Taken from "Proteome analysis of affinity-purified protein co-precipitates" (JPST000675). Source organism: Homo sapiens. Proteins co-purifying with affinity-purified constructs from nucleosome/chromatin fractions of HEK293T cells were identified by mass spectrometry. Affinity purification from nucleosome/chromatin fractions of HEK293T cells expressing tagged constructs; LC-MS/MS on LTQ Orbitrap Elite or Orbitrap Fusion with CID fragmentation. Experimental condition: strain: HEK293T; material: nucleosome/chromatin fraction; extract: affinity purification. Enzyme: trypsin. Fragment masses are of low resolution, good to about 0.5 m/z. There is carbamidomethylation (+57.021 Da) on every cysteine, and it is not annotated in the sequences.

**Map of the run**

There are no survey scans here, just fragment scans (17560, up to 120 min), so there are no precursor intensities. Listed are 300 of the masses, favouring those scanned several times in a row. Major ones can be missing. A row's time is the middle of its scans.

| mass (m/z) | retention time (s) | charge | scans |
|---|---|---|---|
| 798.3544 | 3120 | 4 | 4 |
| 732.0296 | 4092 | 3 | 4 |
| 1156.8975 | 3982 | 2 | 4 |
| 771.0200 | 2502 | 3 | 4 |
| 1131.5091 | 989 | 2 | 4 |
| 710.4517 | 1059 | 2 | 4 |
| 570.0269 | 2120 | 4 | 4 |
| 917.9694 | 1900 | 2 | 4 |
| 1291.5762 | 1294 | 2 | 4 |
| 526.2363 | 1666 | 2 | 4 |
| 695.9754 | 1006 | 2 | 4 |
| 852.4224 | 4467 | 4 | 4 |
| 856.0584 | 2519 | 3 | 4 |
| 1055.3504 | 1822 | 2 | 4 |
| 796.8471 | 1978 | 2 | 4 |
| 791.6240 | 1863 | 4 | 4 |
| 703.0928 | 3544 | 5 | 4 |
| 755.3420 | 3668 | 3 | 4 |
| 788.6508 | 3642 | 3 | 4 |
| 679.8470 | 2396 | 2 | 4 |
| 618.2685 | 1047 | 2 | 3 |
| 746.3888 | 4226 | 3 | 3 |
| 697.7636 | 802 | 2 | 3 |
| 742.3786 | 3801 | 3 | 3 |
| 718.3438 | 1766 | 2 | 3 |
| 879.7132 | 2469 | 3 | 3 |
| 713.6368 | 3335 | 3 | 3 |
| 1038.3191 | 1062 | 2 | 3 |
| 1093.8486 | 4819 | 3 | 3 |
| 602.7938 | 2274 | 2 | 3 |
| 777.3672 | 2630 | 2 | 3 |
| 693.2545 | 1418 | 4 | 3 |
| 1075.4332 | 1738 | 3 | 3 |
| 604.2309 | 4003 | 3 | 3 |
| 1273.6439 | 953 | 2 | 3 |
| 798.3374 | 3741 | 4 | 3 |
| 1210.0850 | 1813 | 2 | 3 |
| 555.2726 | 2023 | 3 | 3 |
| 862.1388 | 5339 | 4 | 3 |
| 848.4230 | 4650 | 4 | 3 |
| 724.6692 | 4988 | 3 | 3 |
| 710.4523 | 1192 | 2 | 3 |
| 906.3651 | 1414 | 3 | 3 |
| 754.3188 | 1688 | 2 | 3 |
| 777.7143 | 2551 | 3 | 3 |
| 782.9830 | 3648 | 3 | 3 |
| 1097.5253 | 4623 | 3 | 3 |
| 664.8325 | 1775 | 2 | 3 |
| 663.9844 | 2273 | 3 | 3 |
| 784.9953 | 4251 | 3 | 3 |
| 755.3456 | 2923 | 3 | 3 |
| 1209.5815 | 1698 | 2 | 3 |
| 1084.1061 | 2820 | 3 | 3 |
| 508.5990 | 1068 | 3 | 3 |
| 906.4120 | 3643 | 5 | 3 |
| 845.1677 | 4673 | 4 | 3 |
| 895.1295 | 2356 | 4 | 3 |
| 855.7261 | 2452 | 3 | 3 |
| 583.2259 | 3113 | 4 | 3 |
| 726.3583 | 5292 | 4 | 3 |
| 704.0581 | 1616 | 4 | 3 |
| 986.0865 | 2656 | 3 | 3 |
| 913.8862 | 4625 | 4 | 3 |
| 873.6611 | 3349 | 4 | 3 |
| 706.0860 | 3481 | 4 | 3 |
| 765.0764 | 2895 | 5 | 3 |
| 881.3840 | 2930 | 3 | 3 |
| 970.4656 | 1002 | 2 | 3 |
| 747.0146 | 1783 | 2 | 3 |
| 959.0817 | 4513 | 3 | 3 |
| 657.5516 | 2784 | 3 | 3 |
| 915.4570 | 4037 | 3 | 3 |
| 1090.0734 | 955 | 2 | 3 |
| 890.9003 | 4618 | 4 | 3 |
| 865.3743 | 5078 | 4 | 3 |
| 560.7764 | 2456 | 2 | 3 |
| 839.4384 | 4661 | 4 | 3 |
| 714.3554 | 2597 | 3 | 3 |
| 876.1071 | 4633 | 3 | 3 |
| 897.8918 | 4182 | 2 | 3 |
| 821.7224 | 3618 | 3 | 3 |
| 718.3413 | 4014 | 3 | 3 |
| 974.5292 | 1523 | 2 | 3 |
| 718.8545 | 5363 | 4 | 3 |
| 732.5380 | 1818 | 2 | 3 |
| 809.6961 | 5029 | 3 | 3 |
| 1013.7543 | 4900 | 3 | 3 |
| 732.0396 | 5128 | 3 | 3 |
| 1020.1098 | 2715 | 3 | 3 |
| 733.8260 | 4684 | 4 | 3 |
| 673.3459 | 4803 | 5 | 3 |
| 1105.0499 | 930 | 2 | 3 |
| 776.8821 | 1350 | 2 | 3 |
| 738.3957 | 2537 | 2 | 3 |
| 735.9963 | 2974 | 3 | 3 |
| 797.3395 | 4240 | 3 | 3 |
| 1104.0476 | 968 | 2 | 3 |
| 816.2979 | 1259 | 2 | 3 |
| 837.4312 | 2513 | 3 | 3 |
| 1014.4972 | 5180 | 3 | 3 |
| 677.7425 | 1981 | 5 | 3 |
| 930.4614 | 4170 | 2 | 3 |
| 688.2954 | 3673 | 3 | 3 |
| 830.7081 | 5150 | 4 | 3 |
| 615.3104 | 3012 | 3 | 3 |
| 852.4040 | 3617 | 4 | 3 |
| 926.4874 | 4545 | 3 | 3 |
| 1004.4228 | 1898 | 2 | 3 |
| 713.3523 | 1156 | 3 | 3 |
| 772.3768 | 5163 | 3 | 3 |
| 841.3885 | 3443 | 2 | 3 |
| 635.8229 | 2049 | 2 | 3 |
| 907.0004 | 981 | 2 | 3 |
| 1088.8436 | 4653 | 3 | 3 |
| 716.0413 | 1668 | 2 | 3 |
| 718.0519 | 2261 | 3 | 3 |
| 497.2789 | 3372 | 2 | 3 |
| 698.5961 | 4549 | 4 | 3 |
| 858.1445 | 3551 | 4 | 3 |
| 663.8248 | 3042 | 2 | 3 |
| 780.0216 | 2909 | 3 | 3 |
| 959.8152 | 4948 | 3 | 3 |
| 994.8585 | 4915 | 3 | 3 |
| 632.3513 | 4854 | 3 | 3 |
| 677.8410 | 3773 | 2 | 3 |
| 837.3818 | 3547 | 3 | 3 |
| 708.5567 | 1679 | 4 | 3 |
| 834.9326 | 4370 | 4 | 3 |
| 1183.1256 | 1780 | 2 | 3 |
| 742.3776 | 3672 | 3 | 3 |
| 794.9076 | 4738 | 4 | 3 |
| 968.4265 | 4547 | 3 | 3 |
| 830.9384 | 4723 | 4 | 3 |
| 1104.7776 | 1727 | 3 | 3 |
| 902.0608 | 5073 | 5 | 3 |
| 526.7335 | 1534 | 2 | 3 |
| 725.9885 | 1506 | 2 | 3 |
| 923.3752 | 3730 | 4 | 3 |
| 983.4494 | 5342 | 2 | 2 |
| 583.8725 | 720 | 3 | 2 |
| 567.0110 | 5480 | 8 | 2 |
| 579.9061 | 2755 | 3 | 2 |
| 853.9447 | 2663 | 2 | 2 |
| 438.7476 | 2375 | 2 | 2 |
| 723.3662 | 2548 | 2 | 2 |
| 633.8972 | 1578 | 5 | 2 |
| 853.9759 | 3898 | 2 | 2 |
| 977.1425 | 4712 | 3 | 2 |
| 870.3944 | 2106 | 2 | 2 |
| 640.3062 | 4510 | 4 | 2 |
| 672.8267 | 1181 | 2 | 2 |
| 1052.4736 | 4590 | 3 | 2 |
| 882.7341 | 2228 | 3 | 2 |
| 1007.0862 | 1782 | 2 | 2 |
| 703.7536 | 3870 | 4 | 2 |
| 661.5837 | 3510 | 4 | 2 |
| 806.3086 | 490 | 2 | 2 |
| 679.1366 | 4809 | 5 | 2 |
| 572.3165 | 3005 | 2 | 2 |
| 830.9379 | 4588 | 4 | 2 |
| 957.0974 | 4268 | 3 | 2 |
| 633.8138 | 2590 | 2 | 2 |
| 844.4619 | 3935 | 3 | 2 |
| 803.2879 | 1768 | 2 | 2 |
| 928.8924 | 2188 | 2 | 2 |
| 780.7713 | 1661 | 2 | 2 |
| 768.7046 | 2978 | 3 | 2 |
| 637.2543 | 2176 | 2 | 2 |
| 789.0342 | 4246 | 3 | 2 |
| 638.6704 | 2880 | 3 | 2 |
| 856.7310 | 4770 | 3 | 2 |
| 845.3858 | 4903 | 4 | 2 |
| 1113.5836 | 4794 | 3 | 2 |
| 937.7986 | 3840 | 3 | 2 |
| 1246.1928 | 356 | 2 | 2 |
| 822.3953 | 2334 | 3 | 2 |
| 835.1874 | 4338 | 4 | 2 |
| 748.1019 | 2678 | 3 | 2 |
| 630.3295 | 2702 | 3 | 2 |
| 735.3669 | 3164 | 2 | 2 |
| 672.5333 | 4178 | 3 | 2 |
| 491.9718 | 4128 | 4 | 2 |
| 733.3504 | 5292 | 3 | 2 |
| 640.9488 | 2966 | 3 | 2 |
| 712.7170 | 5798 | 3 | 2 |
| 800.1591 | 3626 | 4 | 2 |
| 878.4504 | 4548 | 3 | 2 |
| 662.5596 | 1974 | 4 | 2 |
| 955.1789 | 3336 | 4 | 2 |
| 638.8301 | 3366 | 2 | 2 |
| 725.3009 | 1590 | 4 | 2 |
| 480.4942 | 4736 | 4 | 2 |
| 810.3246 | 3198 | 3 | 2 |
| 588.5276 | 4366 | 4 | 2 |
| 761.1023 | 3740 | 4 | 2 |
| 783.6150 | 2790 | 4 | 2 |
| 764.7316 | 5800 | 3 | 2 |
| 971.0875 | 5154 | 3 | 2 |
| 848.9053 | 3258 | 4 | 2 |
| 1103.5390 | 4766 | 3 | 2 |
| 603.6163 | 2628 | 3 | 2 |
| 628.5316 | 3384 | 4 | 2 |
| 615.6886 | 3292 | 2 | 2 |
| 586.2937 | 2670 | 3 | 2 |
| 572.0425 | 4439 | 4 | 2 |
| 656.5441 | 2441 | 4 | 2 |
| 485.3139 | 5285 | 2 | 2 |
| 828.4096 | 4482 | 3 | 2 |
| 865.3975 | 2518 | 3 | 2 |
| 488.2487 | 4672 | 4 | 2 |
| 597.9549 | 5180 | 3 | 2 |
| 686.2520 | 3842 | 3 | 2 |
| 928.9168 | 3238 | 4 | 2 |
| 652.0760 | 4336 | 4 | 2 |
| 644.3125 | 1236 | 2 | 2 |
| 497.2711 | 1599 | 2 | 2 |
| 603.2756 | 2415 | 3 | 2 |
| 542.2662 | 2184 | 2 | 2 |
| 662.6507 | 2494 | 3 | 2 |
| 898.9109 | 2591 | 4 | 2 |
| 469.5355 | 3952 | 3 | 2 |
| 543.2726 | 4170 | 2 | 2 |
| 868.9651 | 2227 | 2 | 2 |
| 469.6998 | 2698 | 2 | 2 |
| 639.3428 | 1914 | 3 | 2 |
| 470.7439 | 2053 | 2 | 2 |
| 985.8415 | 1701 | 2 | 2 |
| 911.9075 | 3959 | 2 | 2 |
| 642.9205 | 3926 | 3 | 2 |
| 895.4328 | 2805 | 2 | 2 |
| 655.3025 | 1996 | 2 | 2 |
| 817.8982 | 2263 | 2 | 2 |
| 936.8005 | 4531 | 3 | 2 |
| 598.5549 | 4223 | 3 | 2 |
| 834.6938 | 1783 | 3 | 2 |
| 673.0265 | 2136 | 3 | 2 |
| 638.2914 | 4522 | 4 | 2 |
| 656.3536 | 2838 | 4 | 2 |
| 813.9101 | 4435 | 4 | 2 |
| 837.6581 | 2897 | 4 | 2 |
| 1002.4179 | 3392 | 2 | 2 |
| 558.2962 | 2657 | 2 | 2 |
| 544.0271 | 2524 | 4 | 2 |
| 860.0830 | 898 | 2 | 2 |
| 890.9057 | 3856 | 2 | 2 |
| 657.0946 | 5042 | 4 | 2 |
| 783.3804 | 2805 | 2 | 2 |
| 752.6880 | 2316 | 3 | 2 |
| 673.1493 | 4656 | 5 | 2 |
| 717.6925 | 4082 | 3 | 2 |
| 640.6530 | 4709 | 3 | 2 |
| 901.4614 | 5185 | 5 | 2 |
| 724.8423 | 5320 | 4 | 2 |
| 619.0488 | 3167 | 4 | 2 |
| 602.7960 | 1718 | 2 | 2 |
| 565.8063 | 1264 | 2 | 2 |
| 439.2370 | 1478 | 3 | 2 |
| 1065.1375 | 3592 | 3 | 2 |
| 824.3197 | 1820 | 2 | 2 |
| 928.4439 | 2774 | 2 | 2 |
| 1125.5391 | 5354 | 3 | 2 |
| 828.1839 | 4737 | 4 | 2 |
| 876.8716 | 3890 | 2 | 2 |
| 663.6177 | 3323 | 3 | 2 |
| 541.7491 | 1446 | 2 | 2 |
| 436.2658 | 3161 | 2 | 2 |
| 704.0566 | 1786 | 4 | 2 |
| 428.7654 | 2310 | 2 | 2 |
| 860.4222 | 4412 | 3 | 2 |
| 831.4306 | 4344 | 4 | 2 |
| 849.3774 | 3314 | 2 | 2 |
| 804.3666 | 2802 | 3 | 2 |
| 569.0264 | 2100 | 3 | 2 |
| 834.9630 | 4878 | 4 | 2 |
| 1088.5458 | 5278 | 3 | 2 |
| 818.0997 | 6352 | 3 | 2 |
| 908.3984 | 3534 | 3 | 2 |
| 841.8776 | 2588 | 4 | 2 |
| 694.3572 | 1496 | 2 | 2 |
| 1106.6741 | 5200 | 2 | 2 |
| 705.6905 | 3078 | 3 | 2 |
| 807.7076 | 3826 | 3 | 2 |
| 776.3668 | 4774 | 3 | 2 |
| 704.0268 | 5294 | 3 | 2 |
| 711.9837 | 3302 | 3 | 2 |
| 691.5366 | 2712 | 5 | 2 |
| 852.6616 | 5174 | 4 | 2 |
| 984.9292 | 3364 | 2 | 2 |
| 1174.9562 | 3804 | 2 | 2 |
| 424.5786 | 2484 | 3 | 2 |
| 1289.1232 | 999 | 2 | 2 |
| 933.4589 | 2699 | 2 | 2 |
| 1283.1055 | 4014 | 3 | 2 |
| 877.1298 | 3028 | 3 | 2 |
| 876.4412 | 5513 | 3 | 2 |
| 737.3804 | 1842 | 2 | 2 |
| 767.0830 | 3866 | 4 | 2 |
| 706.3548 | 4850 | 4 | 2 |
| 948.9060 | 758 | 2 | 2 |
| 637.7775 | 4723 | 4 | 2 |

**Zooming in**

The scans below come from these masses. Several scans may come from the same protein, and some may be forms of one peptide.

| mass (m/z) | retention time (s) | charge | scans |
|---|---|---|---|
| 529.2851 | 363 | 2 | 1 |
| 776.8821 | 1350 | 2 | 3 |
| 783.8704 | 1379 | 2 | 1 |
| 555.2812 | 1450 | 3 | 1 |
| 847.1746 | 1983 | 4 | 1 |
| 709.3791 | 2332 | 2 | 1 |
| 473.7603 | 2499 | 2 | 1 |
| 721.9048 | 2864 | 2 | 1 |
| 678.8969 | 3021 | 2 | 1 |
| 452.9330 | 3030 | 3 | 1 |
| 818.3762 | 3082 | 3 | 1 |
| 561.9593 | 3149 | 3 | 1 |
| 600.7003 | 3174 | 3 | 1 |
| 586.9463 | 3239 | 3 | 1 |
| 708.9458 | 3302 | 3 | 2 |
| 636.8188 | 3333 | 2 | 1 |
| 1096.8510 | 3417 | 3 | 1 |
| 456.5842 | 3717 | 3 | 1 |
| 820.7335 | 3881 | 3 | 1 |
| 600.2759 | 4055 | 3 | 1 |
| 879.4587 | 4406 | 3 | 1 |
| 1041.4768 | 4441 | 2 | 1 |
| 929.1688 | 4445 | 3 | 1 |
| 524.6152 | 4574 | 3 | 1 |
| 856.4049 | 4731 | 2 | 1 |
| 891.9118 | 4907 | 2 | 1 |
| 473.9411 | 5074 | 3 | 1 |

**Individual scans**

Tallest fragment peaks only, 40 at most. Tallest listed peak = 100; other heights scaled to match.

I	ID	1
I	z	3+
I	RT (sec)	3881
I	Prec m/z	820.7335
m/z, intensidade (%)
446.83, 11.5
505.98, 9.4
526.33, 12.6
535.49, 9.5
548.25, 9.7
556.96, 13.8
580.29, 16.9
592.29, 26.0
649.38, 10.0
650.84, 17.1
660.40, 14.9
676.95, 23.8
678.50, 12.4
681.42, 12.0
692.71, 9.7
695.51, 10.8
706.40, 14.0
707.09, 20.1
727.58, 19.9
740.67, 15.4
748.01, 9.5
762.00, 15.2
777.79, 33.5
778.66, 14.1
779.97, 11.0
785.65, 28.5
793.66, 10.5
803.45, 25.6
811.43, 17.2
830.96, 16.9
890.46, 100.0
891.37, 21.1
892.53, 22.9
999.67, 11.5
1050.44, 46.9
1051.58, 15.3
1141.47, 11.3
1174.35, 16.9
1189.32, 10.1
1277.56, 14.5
Interpretation: LHKFELACLANLCPETAEESK
Match probability: 0.99
Close rivals: none
Fragment matches: y8 890.46 | y9 1050.44 | b10^2 592.29 | y8 iso1 891.37 | y14^2 or a7 811.43 | y20^2 1174.35 | y9 iso1 1051.58 | y11 1277.56 | b9^2 or b14^3 556.96 | b4 526.33 | b8 999.67 | b11^2 649.38

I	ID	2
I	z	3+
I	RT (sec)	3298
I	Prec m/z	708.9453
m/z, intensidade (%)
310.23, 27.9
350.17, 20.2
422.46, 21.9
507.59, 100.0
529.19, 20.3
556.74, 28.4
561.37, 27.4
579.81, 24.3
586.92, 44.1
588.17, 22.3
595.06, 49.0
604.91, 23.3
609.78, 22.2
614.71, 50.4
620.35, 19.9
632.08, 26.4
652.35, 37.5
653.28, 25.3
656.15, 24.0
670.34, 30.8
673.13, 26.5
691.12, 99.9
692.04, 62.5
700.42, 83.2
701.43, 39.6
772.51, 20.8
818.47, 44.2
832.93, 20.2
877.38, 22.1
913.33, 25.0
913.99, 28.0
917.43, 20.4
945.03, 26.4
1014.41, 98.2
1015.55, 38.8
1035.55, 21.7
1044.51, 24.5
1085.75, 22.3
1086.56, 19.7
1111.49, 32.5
Interpretation: DQEEEMDYAPDDVYDYK
Match probability: 0.90
Close rivals: none
Fragment matches: y8^2 507.59 | y8 1014.41 | y8 iso1 1015.55 | b9 1111.49 | y2 310.23 | b10^2 604.91 | y9 1085.75 | b7 877.38 | y7 917.43

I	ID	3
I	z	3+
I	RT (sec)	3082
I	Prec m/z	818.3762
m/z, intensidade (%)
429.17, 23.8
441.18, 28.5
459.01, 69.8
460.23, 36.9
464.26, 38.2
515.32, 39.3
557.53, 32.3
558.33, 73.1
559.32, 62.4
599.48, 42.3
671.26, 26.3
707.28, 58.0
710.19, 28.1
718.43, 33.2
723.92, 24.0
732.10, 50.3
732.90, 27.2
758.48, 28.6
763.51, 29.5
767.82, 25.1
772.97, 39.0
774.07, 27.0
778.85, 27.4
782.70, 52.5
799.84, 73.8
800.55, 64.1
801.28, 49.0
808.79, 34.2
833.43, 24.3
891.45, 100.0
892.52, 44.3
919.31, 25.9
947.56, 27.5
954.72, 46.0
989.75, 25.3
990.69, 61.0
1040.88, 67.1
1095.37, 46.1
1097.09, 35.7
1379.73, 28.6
Interpretation: EMLTAALQTDHDHVAIGADCER
Match probability: 0.90
Close rivals: none
Fragment matches: y8 891.45 | y19^2 1040.88 | y6 707.28 | y20^3 or b13^2 732.10 | y17^2 954.72 | y8 iso1 892.52 | y3 464.26 | y20^2 1097.09 | y12 1379.73 | y16^2 919.31

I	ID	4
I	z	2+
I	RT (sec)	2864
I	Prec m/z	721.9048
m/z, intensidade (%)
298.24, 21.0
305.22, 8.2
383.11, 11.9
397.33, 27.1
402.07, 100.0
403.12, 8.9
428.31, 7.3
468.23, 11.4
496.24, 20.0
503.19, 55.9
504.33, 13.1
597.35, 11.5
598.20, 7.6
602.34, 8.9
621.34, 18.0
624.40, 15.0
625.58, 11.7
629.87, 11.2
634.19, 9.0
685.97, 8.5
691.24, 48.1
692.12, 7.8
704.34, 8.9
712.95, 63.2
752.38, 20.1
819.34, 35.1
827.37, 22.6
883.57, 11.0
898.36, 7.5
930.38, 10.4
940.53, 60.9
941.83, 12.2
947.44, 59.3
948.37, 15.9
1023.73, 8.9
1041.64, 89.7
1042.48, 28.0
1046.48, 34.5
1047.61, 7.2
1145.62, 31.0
Interpretation: ALIVVQQGMTPSAK
Match probability: 0.99
Close rivals: none
Fragment matches: y4 402.07 | b10 1041.64 | parent-H2O^2 712.95 | b9 940.53 | y9 947.44 | y5 503.19 | y7 691.24 | y8 819.34 | y10 1046.48 | y11 1145.62 | b10 iso1 1042.48 | b4 397.33 | b3 298.24 | b7 752.38 | b5 496.24 | y9 iso1 948.37 | b6 624.40 | y5 iso1 504.33 | a5 468.23 | y12^2 629.87 | y9-NH3 930.38 | y6 634.19 | y4 iso1 403.12 | y3 305.22 | y7 iso1 692.12 | y10 iso1 1047.61

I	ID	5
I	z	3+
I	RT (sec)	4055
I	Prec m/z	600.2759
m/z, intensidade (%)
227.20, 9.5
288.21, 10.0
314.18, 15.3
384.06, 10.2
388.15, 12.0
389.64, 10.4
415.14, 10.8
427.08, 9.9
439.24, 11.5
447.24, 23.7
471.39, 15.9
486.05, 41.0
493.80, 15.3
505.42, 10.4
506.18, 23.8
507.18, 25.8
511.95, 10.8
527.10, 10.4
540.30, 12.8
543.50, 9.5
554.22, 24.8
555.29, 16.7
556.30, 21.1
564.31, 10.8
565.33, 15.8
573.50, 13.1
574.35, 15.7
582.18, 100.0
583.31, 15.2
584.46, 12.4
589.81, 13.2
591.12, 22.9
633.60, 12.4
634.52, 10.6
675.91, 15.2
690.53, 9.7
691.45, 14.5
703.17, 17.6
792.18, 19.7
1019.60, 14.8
Interpretation: DTSGAAALEMMSQAM(ox)IR
Match probability: 0.85
Close rivals: none
Fragment matches: y4 506.18 | b7-H2O 556.30 | y15^2 792.18 | b7 or b12-H2O^2 574.35 | y2 288.21

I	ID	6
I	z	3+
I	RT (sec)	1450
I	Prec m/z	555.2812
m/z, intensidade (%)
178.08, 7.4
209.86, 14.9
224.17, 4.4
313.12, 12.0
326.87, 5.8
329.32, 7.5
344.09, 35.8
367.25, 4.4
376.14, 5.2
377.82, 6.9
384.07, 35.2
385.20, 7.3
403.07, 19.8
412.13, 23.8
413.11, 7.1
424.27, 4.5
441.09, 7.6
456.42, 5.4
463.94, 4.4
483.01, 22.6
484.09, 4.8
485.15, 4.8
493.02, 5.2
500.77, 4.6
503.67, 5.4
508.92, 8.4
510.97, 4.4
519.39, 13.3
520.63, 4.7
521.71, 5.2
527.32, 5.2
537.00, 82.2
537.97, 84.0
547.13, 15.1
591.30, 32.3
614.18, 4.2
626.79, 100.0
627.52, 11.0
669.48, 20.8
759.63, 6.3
Interpretation: (pyro)-QSNVAAPGDATPPAEKK
Match probability: 0.90
Close rivals: none
Fragment matches: y13^2 626.79 | b12-H2O^2 537.97 | y12^2 591.30 | b4 or b9^2 412.13 | b5 483.01 | y6 669.48 | b9-H2O^2 403.07 | b12^2 or y11-H2O^2 547.13 | b3 313.12 | b16^2 759.63 | b5 iso1 484.09

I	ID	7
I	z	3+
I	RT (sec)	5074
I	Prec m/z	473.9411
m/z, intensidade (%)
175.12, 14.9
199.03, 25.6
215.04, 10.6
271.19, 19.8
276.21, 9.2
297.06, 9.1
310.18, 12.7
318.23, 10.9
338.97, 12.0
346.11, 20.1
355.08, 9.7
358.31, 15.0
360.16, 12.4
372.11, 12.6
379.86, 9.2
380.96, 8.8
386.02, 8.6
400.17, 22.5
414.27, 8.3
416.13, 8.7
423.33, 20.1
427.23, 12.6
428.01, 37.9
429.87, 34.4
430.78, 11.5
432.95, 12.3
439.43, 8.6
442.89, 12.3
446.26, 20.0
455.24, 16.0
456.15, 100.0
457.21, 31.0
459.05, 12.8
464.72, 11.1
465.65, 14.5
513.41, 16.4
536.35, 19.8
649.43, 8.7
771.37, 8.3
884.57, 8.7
Interpretation: SQALIEELLLYK
Match probability: 0.99
Close rivals: none
Fragment matches: b2-NH3 199.03 | b4 400.17 | y3 423.33 | y4 536.35 | b5 513.41 | y2 310.18 | b8^2 442.89 | y5 649.43 | b8 884.57 | b7 771.37

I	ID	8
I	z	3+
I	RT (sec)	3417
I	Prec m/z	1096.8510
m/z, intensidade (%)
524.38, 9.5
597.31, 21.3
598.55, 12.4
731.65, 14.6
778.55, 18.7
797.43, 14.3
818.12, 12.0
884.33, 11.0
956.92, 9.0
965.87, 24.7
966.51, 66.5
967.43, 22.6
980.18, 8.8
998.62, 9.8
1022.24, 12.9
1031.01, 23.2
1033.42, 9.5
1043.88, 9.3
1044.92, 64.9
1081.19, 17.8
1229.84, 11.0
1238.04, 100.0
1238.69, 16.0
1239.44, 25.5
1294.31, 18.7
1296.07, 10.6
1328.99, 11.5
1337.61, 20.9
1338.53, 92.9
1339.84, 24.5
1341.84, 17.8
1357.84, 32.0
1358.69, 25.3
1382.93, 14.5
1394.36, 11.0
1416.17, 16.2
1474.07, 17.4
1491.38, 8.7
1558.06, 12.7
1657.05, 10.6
Interpretation: GTPSDGVSLSNLTQPSLTATDQQ(deam)QQEEHYR
Match probability: 0.20
Close rivals: GTPSDGVSLSNLTQPSLTATDQQQQ(deam)EEHYR - 0.20; GTPSDGVSLSNLTQPSLTATDQ(deam)QQQEEHYR - 0.20; GTPSDGVSLSNLTQPSLTATDQQQ(deam)QEEHYR - 0.20
Fragment matches (first sequence): y21^2 1238.04 | y23^2 1338.53 | y16^2 966.51 | b14 1357.84 | b14 iso1 1358.69 | y18^2 1081.19 | y26^2 1474.07 | y25^2 1416.17 | b21^2 1022.24 | b29^2 1558.06 | y13^2 818.12

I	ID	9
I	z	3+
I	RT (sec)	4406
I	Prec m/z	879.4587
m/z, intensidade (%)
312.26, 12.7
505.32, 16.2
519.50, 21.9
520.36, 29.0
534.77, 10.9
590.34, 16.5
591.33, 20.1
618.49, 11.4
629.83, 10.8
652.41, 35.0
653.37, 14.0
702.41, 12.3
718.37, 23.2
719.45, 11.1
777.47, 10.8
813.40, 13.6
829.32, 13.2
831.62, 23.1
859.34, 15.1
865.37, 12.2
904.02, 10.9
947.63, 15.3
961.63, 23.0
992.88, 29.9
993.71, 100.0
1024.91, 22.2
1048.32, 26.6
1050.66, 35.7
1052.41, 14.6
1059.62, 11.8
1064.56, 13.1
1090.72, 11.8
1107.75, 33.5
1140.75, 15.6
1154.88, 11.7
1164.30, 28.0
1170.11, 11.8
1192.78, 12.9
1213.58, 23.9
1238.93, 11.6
Interpretation: PNVLLDPADEKLLEEEIQAPTSSK
Match probability: 0.90
Close rivals: none
Fragment matches: y19^2 1050.66 | b6 652.41 | b5-NH3 520.36 | y22^2 1213.58 | y7 718.37 | y8 831.62 | y6 590.34 | y8-H2O 813.40 | b10 1064.56 | b11 1192.78 | b19^2 1059.62 | y7 iso1 719.45

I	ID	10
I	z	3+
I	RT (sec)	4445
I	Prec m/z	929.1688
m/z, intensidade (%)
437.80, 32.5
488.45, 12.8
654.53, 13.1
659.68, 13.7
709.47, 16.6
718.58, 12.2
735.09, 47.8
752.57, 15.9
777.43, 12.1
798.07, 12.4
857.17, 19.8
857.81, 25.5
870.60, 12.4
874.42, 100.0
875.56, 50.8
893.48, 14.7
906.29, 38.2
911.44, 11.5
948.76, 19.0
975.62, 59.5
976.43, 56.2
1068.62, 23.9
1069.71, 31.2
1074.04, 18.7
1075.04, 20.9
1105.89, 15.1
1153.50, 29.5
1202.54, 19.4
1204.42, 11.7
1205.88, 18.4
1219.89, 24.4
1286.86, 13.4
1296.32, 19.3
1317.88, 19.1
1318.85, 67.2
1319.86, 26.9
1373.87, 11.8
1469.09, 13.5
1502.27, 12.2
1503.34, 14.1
Interpretation: VPWVCPRPLVLPSPLVTPGSNSQER
Match probability: 0.90
Close rivals: none
Fragment matches: y8 874.42 | y9 975.62 | y8 iso1 875.56 | y14^2 735.09 | b16^2 906.29 | y8^2 437.80 | y22^2 1202.54 | b11 1317.88 | b9 1105.89 | b11^2 659.68 | y14 1469.09 | y9^2 488.45 | y7 777.43

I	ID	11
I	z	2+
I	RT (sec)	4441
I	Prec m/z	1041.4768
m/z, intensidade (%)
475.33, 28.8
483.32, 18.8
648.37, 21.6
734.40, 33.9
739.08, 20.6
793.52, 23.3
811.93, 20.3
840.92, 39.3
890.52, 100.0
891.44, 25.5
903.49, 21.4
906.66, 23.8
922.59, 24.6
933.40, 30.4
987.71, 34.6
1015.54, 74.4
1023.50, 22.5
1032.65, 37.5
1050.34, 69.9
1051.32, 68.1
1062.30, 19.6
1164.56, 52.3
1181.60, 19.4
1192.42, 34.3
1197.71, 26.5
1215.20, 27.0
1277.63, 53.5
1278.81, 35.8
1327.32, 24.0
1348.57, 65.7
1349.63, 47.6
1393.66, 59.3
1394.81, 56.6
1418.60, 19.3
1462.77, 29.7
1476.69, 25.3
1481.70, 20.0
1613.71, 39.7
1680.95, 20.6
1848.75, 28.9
Compared with scan 1, the neutral mass is about 378.24 Da lighter. The peaks in common include scan 1's y8, y9 and y11.
Interpretation: FELACLANLCPETAEESK
Match probability: 0.90
Close rivals: none
Fragment matches: y8 890.52 | b9-NH3 1015.54 | y9 1050.34 | y12 1348.57 | y11 1277.63 | y12 iso1 1349.63 | parent-H2O^2 1032.65 | y11 iso1 1278.81 | b10 1192.42 | b6 734.40 | b16 1848.75 | y4-NH3 475.33 | y7 793.52 | y16^2 903.49 | b12 1418.60

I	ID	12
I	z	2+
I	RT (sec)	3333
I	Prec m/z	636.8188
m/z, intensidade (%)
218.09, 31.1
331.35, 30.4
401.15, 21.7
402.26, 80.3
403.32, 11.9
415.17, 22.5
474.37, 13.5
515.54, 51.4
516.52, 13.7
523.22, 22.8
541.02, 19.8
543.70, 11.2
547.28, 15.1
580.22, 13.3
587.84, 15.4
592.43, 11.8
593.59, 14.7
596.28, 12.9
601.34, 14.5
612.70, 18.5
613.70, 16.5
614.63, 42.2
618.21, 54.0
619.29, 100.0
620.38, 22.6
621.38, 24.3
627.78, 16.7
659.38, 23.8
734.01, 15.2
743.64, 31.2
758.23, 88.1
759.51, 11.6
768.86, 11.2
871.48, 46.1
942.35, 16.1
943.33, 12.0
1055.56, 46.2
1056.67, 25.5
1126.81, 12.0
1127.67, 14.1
Interpretation: (pyro)-QSSDEEVIALAK
Match probability: 0.99
Close rivals: none
Fragment matches: b7 758.23 | y4 402.26 | y5 515.54 | b10 1055.56 | b8 871.48 | y6 614.63 | y7 743.64 | y2 218.09 | y3 331.35 | b10 iso1 1056.67 | b6 659.38 | b4 401.15 | parent-H2O^2 627.78 | b9 942.35 | y5 iso1 516.52 | b9 iso1 943.33 | b11 1126.81 | y4 iso1 403.32

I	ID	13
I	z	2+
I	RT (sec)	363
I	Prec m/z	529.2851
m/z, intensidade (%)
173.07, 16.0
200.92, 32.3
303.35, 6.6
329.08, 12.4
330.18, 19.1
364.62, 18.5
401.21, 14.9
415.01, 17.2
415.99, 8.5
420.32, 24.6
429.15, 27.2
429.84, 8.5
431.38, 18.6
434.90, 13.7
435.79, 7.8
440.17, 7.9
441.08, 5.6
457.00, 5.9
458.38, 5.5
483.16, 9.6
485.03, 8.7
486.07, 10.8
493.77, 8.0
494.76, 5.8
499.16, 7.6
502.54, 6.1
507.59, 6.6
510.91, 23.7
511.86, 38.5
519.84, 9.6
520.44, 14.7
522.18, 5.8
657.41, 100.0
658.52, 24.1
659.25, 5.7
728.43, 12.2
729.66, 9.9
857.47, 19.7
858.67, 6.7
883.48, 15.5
Interpretation: AEEAPEKKR
Match probability: 0.99
Close rivals: none
Fragment matches: y5 657.41 | b2 200.92 | y7-H2O^2 420.32 | y5 iso1 658.52 | y7 857.47 | b3 330.18 | y3 431.38 | a2 173.07 | b8 883.48 | b4 401.21 | parent-H2O^2 520.44 | y6 728.43 | y8^2 493.77 | y2 303.35

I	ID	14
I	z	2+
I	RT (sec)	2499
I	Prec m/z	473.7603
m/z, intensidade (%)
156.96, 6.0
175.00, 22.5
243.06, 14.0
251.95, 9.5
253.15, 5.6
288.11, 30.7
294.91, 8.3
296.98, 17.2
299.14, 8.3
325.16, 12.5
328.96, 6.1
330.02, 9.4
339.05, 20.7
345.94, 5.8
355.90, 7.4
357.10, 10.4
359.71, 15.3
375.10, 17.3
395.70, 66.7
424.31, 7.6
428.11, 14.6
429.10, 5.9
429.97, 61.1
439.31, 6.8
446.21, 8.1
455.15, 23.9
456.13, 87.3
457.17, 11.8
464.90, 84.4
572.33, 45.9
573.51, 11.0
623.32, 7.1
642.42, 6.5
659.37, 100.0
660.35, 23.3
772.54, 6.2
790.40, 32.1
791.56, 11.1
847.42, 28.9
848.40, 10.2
Interpretation: VGMSVNALR
Match probability: 0.99
Close rivals: none
Fragment matches: y6 659.37 | parent-H2O^2 464.90 | y7^2 395.70 | y5 572.33 | y7 790.40 | b3 or y2 288.11 | y8 847.42 | y6 iso1 660.35 | y1 175.00 | b4 375.10 | y7 iso1 791.56 | y5 iso1 573.51 | b4-H2O 357.10 | y8 iso1 848.40 | a5 446.21 | y8^2 424.31 | y6-NH3 642.42

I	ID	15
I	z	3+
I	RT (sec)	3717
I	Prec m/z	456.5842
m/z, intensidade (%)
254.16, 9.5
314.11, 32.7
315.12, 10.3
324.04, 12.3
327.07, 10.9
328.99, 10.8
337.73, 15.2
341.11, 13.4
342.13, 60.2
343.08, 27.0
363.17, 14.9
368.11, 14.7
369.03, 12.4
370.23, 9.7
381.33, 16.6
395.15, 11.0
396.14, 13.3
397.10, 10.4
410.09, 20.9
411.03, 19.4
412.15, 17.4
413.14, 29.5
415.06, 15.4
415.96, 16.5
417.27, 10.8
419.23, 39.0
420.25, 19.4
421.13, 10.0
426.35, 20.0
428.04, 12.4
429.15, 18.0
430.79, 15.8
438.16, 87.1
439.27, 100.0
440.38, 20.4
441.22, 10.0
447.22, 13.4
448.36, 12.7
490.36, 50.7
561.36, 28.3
Interpretation: YKDSLSLAAMIR
Match probability: 0.95
Close rivals: none
Fragment matches: y8^2 438.16 | y4 490.36 | y3 419.23 | y5 561.36 | y7^2 381.33 | y6^2 337.73

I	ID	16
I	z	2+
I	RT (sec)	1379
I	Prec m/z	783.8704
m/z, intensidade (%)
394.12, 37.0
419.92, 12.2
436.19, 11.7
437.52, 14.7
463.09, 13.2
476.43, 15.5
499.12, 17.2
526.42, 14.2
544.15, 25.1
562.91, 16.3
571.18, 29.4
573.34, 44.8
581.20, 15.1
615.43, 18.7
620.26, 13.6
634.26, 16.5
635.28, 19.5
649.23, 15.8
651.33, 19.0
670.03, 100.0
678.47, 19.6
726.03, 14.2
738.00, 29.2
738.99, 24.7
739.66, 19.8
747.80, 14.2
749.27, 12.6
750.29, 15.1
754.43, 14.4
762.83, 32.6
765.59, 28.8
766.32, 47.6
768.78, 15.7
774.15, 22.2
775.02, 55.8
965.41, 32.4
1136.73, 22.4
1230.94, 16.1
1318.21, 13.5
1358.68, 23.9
Interpretation: not identified

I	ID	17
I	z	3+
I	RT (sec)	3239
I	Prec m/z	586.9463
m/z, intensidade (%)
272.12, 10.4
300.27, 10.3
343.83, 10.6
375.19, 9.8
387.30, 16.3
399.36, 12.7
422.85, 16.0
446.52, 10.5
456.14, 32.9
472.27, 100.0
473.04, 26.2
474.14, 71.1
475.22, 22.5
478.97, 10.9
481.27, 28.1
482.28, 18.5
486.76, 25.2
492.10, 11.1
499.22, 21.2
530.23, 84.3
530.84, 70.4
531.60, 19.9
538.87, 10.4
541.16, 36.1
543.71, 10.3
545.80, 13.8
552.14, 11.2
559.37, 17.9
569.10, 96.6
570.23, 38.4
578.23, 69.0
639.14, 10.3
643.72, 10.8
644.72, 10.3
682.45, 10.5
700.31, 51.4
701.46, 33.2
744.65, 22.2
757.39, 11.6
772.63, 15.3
Interpretation: (pyro)-QCSDLLSQAQYHVAR
Match probability: 0.99
Close rivals: none
Fragment matches: y9^2 530.23 | b4 474.14 | b6 700.31 | b4-H2O 456.14 | y8^2 486.76 | b4 iso1 475.22 | y13^2 744.65 | y6^2 387.30 | y7^2 422.85 | b13^2 757.39 | y11^2 643.72 | b2 272.12

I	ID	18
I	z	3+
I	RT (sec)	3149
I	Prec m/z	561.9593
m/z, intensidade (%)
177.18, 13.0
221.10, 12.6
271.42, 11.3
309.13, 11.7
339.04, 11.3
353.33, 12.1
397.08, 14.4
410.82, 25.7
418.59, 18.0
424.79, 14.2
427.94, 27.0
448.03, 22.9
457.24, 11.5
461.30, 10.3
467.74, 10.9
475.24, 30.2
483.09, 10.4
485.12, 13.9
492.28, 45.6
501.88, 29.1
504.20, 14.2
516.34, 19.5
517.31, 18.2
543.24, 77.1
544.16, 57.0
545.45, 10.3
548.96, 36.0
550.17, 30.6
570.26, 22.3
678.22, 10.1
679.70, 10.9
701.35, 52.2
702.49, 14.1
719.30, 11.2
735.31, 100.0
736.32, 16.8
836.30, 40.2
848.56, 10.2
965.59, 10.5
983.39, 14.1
Interpretation: TKNILMFTGETEATK
Match probability: 0.99
Close rivals: none
Fragment matches: y7 735.31 | b6 701.35 | y9^2 492.28 | y8 836.30 | b8^2 475.24 | y4 448.03 | b5 570.26 | y8^2 418.59 | y7 iso1 736.32 | b7^2 424.79 | b9^2 504.20 | y9 983.39 | b6 iso1 702.49 | b4 457.24 | y6 678.22

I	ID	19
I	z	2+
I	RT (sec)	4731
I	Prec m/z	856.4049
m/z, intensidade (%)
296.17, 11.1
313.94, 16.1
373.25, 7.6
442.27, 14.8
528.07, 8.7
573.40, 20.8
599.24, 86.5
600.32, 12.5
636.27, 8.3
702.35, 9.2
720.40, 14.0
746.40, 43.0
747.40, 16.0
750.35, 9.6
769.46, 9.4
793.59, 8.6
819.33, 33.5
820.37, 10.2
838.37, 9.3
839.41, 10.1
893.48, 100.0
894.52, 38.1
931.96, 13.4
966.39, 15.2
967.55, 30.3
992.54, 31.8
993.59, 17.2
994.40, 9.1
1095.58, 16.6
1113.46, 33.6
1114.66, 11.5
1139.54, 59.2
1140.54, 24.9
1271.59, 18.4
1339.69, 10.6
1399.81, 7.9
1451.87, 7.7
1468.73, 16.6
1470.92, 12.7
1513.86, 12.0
Interpretation: PTDQMFVFFPEEPK
Match probability: 0.99
Close rivals: none
Fragment matches: y7 893.48 | y5 599.24 | y9 1139.54 | y6 746.40 | y7 iso1 894.52 | b9 1113.46 | b7 819.33 | y8 992.54 | y9 iso1 1140.54 | b5 573.40 | y8 iso1 993.59 | b9-H2O 1095.58 | b12 1468.73 | b3 313.94 | y6 iso1 747.40 | b8 966.39 | b4 442.27 | b6 720.40 | y5 iso1 600.32 | y12 1513.86 | b3-H2O 296.17 | b11 1339.69 | b7 iso1 820.37 | b6-H2O 702.35 | y10^2 636.27 | b12-NH3 1451.87 | y3 373.25

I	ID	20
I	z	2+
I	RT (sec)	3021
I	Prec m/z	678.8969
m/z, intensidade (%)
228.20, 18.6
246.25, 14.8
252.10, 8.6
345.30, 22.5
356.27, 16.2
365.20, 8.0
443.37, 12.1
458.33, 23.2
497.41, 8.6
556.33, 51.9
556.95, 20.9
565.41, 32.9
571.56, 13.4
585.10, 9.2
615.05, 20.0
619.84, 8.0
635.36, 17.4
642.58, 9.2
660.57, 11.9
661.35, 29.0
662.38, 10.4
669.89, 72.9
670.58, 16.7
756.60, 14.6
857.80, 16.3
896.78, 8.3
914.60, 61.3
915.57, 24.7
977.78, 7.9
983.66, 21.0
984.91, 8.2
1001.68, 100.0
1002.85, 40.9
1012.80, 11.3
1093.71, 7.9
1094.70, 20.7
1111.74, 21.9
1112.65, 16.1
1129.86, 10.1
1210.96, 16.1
Interpretation: AGVQSGTNALLVVK
Match probability: 0.99
Close rivals: none
Fragment matches: y10 1001.68 | parent-H2O^2 669.89 | y9 914.60 | y10 iso1 1002.85 | y11^2 565.41 | y9 iso1 915.57 | y4 458.33 | y3 345.30 | b12 or y11-H2O 1111.74 | y10-H2O 983.66 | b12-NH3 1094.70 | y12^2 615.05 | b3 228.20 | b4 356.27 | y2 246.25 | y7 756.60 | y5 571.56 | b5 443.37 | y11 1129.86 | y6 642.58 | b12-H2O 1093.71

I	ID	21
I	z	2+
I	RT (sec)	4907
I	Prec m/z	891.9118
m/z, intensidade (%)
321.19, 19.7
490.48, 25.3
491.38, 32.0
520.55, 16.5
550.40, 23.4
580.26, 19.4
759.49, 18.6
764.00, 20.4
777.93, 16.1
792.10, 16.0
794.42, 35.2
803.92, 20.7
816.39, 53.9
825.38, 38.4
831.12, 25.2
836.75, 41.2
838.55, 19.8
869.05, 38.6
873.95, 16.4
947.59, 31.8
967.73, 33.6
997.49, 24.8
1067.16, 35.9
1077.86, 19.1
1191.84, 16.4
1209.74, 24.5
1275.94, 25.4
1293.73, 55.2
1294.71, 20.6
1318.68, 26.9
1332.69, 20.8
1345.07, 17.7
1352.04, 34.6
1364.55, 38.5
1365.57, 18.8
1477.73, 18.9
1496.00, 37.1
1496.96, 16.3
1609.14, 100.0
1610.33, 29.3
Interpretation: DTSGAAALEMMSQAMIR
Match probability: 0.98
Close rivals: none
Fragment matches: b16 1609.14 | b13 1293.73 | b9 816.39 | y7 836.75 | b14 1364.55 | b15 1496.00 | y12 1352.04 | y8 967.73 | b10 947.59 | b16 iso1 1610.33 | y4 490.48 | y10 1209.74 | b13 iso1 1294.71 | b15-H2O 1477.73 | b14 iso1 1365.57 | y10-H2O 1191.84 | b15 iso1 1496.96

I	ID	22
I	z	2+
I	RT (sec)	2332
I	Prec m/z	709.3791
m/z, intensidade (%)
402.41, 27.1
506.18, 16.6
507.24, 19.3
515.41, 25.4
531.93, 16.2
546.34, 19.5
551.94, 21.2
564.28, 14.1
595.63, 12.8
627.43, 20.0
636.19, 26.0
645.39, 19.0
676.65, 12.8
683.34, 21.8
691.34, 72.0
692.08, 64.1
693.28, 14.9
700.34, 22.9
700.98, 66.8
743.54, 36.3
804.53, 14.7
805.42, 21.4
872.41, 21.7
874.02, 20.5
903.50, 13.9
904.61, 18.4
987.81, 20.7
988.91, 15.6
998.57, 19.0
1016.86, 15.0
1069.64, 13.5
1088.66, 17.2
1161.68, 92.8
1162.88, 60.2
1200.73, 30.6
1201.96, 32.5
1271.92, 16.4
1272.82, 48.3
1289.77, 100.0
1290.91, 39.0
Against scan 12, the neutral mass is about 145.12 Da heavier. Recurring here: scan 12's y4, y5 and y7. Moved by the same mass: that scan's b4 to 546.34 (b5 here), b6 to 804.53 (b7 here), b7 to 903.50 (b8 here), b10 to 1200.73 (b11 here).
Interpretation: KQSSDEEVIALAK
Match probability: 0.99
Close rivals: none
Fragment matches: y12 1289.77 | y11 1161.68 | y12 iso1 1290.91 | y7 743.54 | b11 1200.73 | y4 402.41 | y5 515.41 | parent-H2O^2 700.34 | b5 546.34 | b9-H2O 998.57 | y12^2 645.39 | b7 804.53 | b8 903.50 | b10-H2O 1069.64

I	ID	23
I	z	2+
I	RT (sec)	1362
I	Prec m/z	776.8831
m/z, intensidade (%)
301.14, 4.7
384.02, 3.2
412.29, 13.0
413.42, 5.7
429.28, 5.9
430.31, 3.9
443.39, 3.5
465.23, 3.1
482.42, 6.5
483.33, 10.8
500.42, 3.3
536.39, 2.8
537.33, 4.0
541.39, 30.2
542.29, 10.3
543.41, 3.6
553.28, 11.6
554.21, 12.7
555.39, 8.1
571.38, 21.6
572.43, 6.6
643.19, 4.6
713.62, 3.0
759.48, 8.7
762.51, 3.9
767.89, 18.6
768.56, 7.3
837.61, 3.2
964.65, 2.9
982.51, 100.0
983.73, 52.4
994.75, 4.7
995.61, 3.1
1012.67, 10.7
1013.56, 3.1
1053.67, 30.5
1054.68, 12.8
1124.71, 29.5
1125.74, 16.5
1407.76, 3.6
Interpretation: QSNVAAPGDATPPAEK
Match probability: 0.90
Close rivals: none
Fragment matches: y10 982.51 | y11 1053.67 | y5 541.39 | y12 1124.71 | b6 571.38 | parent-H2O^2 767.89 | y12 iso1 1125.74 | b4-NH3 412.29 | y11 iso1 1054.68 | b6-NH3 or y12-H2O^2 554.21 | b6-H2O 553.28 | b5-NH3 483.33 | b11 1012.67 | y5 iso1 542.29 | b6 iso1 572.43 | b5-H2O 482.42 | b4 429.28 | y15-NH3 1407.76 | y9^2 443.39 | b5 500.42 | b11 iso1 1013.56 | y7 713.62 | y10-H2O 964.65

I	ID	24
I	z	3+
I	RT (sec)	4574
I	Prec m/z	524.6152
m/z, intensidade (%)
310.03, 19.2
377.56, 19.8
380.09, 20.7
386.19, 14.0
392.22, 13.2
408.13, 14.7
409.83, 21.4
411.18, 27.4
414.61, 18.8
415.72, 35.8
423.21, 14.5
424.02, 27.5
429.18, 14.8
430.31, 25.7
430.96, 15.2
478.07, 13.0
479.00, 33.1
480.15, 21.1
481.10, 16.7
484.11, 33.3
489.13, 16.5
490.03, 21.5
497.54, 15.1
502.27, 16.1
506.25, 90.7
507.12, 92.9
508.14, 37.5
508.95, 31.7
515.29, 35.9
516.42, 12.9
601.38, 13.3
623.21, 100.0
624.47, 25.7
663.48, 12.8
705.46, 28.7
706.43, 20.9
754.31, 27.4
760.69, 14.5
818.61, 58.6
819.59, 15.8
Interpretation: LPPVLANLMGSM(ox)GAGK
Match probability: 0.90
Close rivals: none
Fragment matches: y7 623.21 | b8 818.61 | y5 479.00 | b7 705.46 | y8 754.31 | b8^2 409.83 | y8^2 377.56 | b5-H2O 502.27 | b8 iso1 819.59

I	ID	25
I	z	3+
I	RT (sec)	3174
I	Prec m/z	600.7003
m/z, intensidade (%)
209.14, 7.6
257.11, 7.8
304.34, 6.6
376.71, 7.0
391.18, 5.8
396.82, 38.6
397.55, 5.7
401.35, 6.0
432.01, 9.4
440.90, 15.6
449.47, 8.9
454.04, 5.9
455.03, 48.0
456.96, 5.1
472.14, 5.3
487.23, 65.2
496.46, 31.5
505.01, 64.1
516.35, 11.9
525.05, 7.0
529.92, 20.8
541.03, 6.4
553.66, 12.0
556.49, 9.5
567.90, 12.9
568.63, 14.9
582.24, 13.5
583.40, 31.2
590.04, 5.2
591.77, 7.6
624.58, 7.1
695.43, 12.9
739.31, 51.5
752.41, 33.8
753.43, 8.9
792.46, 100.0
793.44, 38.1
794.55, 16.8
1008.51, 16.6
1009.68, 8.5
Interpretation: VR(me2)INLQQQPPPLQIK
Match probability: 0.35
Close rivals: none
Fragment matches: y7 792.46 | b8^2 505.01 | y7^2 396.82 | y7 iso1 793.44 | b6 752.41 | b8 1008.51 | b7^2 440.90 | y14^3 567.90 | y6 695.43 | b9^2 553.66 | b7-H2O^2 or b7-NH3^2 432.01 | b6 iso1 753.43 | b8 iso1 1009.68 | b6^2 376.71 | y9^2 525.05

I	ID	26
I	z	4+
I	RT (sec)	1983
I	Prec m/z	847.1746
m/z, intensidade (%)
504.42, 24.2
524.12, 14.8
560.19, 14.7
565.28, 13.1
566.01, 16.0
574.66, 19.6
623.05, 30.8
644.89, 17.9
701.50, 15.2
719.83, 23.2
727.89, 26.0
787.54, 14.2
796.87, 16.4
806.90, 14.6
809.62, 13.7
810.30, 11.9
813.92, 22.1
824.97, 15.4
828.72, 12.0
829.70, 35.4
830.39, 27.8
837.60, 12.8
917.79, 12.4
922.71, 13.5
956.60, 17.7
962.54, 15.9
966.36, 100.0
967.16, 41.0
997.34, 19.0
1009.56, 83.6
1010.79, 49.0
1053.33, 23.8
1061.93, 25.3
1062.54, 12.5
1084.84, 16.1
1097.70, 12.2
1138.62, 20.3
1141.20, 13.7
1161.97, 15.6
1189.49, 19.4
Interpretation: SNPTPKPTVSPSSSSPNALVAQGSHSSTNSPVHK with an M+1 precursor
Match probability: 0.80
Close rivals: SNPTPKPTVSPSSSSPN(deam)ALVAQGSHSSTNSPVHK - 0.05
Fragment matches (first sequence): y19^2 966.36 | b10 or y20^2 1009.56 | b15^2 727.89 | y21^2 1053.33 | y9 956.60 | y18^2 917.79

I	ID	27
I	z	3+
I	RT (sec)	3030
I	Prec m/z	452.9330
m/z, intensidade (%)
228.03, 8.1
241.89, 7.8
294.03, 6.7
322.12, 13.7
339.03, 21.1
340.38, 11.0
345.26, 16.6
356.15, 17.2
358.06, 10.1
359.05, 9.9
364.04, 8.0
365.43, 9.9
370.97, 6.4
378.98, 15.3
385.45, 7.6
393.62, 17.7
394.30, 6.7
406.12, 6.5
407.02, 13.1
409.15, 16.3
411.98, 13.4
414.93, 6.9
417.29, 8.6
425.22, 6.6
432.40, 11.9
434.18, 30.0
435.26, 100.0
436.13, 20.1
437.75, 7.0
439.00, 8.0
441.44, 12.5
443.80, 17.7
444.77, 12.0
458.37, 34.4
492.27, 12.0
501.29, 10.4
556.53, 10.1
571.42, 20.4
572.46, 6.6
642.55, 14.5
The same neutral mass as scan 20, in a different charge state and at about the same time. Shared peaks include that scan's b4, y3, y4, y5 and y6.
Interpretation: AGVQSGTNALLVVK
Match probability: 0.99
Close rivals: none
Fragment matches: y4 458.37 | y5 571.42 | b9^2 393.62 | b4 356.15 | y3 345.26 | y7^2 378.98 | y6 642.55 | y10^2 501.29 | b12^2 or y11-H2O^2 556.53 | b5-H2O 425.22 | y5 iso1 572.46

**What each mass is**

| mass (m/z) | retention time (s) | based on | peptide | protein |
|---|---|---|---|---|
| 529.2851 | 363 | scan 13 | AEEAPEKKR | PPP1R10 |
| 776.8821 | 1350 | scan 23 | QSNVAAPGDATPPAEK | PPP1R10 |
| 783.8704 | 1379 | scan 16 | not assigned | - |
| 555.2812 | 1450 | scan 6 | (pyro)-QSNVAAPGDATPPAEKK | PPP1R10 |
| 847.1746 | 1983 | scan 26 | SNPTPKPTVSPSSSSPNALVAQGSHSSTNSPVHK with an M+1 precursor (modification uncertain) | UBN2 |
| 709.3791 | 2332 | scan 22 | KQSSDEEVIALAK | TCEA2 |
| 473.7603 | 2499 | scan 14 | VGMSVNALR | TCEA2 |
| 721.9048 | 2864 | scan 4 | ALIVVQQGMTPSAK | POLR2E |
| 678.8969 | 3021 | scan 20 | AGVQSGTNALLVVK | PAF1 |
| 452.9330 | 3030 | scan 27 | AGVQSGTNALLVVK | PAF1 |
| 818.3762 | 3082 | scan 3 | EMLTAALQTDHDHVAIGADCER | TCEA2 |
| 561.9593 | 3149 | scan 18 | TKNILMFTGETEATK | CTR9 |
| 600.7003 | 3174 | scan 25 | VR(me2)INLQQQPPPLQIK (only a guess) | TOX4, if the peptide is right |
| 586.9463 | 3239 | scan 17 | (pyro)-QCSDLLSQAQYHVAR | CTR9 |
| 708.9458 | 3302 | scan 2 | DQEEEMDYAPDDVYDYK | PAF1 |
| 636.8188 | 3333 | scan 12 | (pyro)-QSSDEEVIALAK | TCEA2 |
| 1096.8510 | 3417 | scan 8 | GTPSDGVSLSNLTQPSLTATDQQ(deam)QQEEHYR (only a guess) | RPRD2, if the peptide is right |
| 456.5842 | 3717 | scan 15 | YKDSLSLAAMIR | UBN2 |
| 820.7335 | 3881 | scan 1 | LHKFELACLANLCPETAEESK | POLR2D |
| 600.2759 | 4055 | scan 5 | DTSGAAALEMMSQAM(ox)IR | PAF1 |
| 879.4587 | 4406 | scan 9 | PNVLLDPADEKLLEEEIQAPTSSK | PAF1 |
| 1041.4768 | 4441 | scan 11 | FELACLANLCPETAEESK | POLR2D |
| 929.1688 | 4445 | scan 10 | VPWVCPRPLVLPSPLVTPGSNSQER | PPP1R10 |
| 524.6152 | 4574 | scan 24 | LPPVLANLMGSM(ox)GAGK | PPP1R10 |
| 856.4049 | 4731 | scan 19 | PTDQMFVFFPEEPK | POLR2E |
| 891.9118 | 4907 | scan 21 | DTSGAAALEMMSQAMIR | PAF1 |
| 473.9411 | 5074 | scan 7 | SQALIEELLLYK | RPRD2 |

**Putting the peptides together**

- Scans 1 and 11: 2 peptides of DNA-directed RNA polymerase II subunit RPB4 (POLR2D, O15514). These scans cover residues 92-112 of its 142 residues.
- Scans 2, 5, 9, 20, 21 and 27: 4 peptides of RNA polymerase II-associated factor 1 homolog (PAF1, Q8N7H5). These scans cover residues 96-119, 231-247, 274-290 and 339-352 of its 531 residues.
- Scans 3, 12, 14 and 22: 4 peptides of Transcription elongation factor A protein 2 (TCEA2, Q15560). These scans cover residues 49-70 and 144-165 of its 299 residues.
- Scans 4 and 19: 2 peptides of DNA-directed RNA polymerases I, II, and III subunit RPABC1 (POLR2E, P19388). These scans cover residues 68-81 and 102-115 of its 210 residues.
- Scans 6, 10, 13, 23 and 24: 5 peptides of Serine/threonine-protein phosphatase 1 regulatory subunit 10 (PPP1R10, Q96QC0). These scans cover residues 184-192, 246-262, 459-483 and 554-569 of its 940 residues.
- Scans 15 and 26: 2 peptides of Ubinuclein-2 (UBN2, Q6ZU65). These scans cover residues 318-329 and 1079-1112 of its 1347 residues.
- Scans 17 and 18: 2 peptides of RNA polymerase-associated protein CTR9 homolog (CTR9, Q6PD62). These scans cover residues 816-830 and 885-899 of its 1173 residues.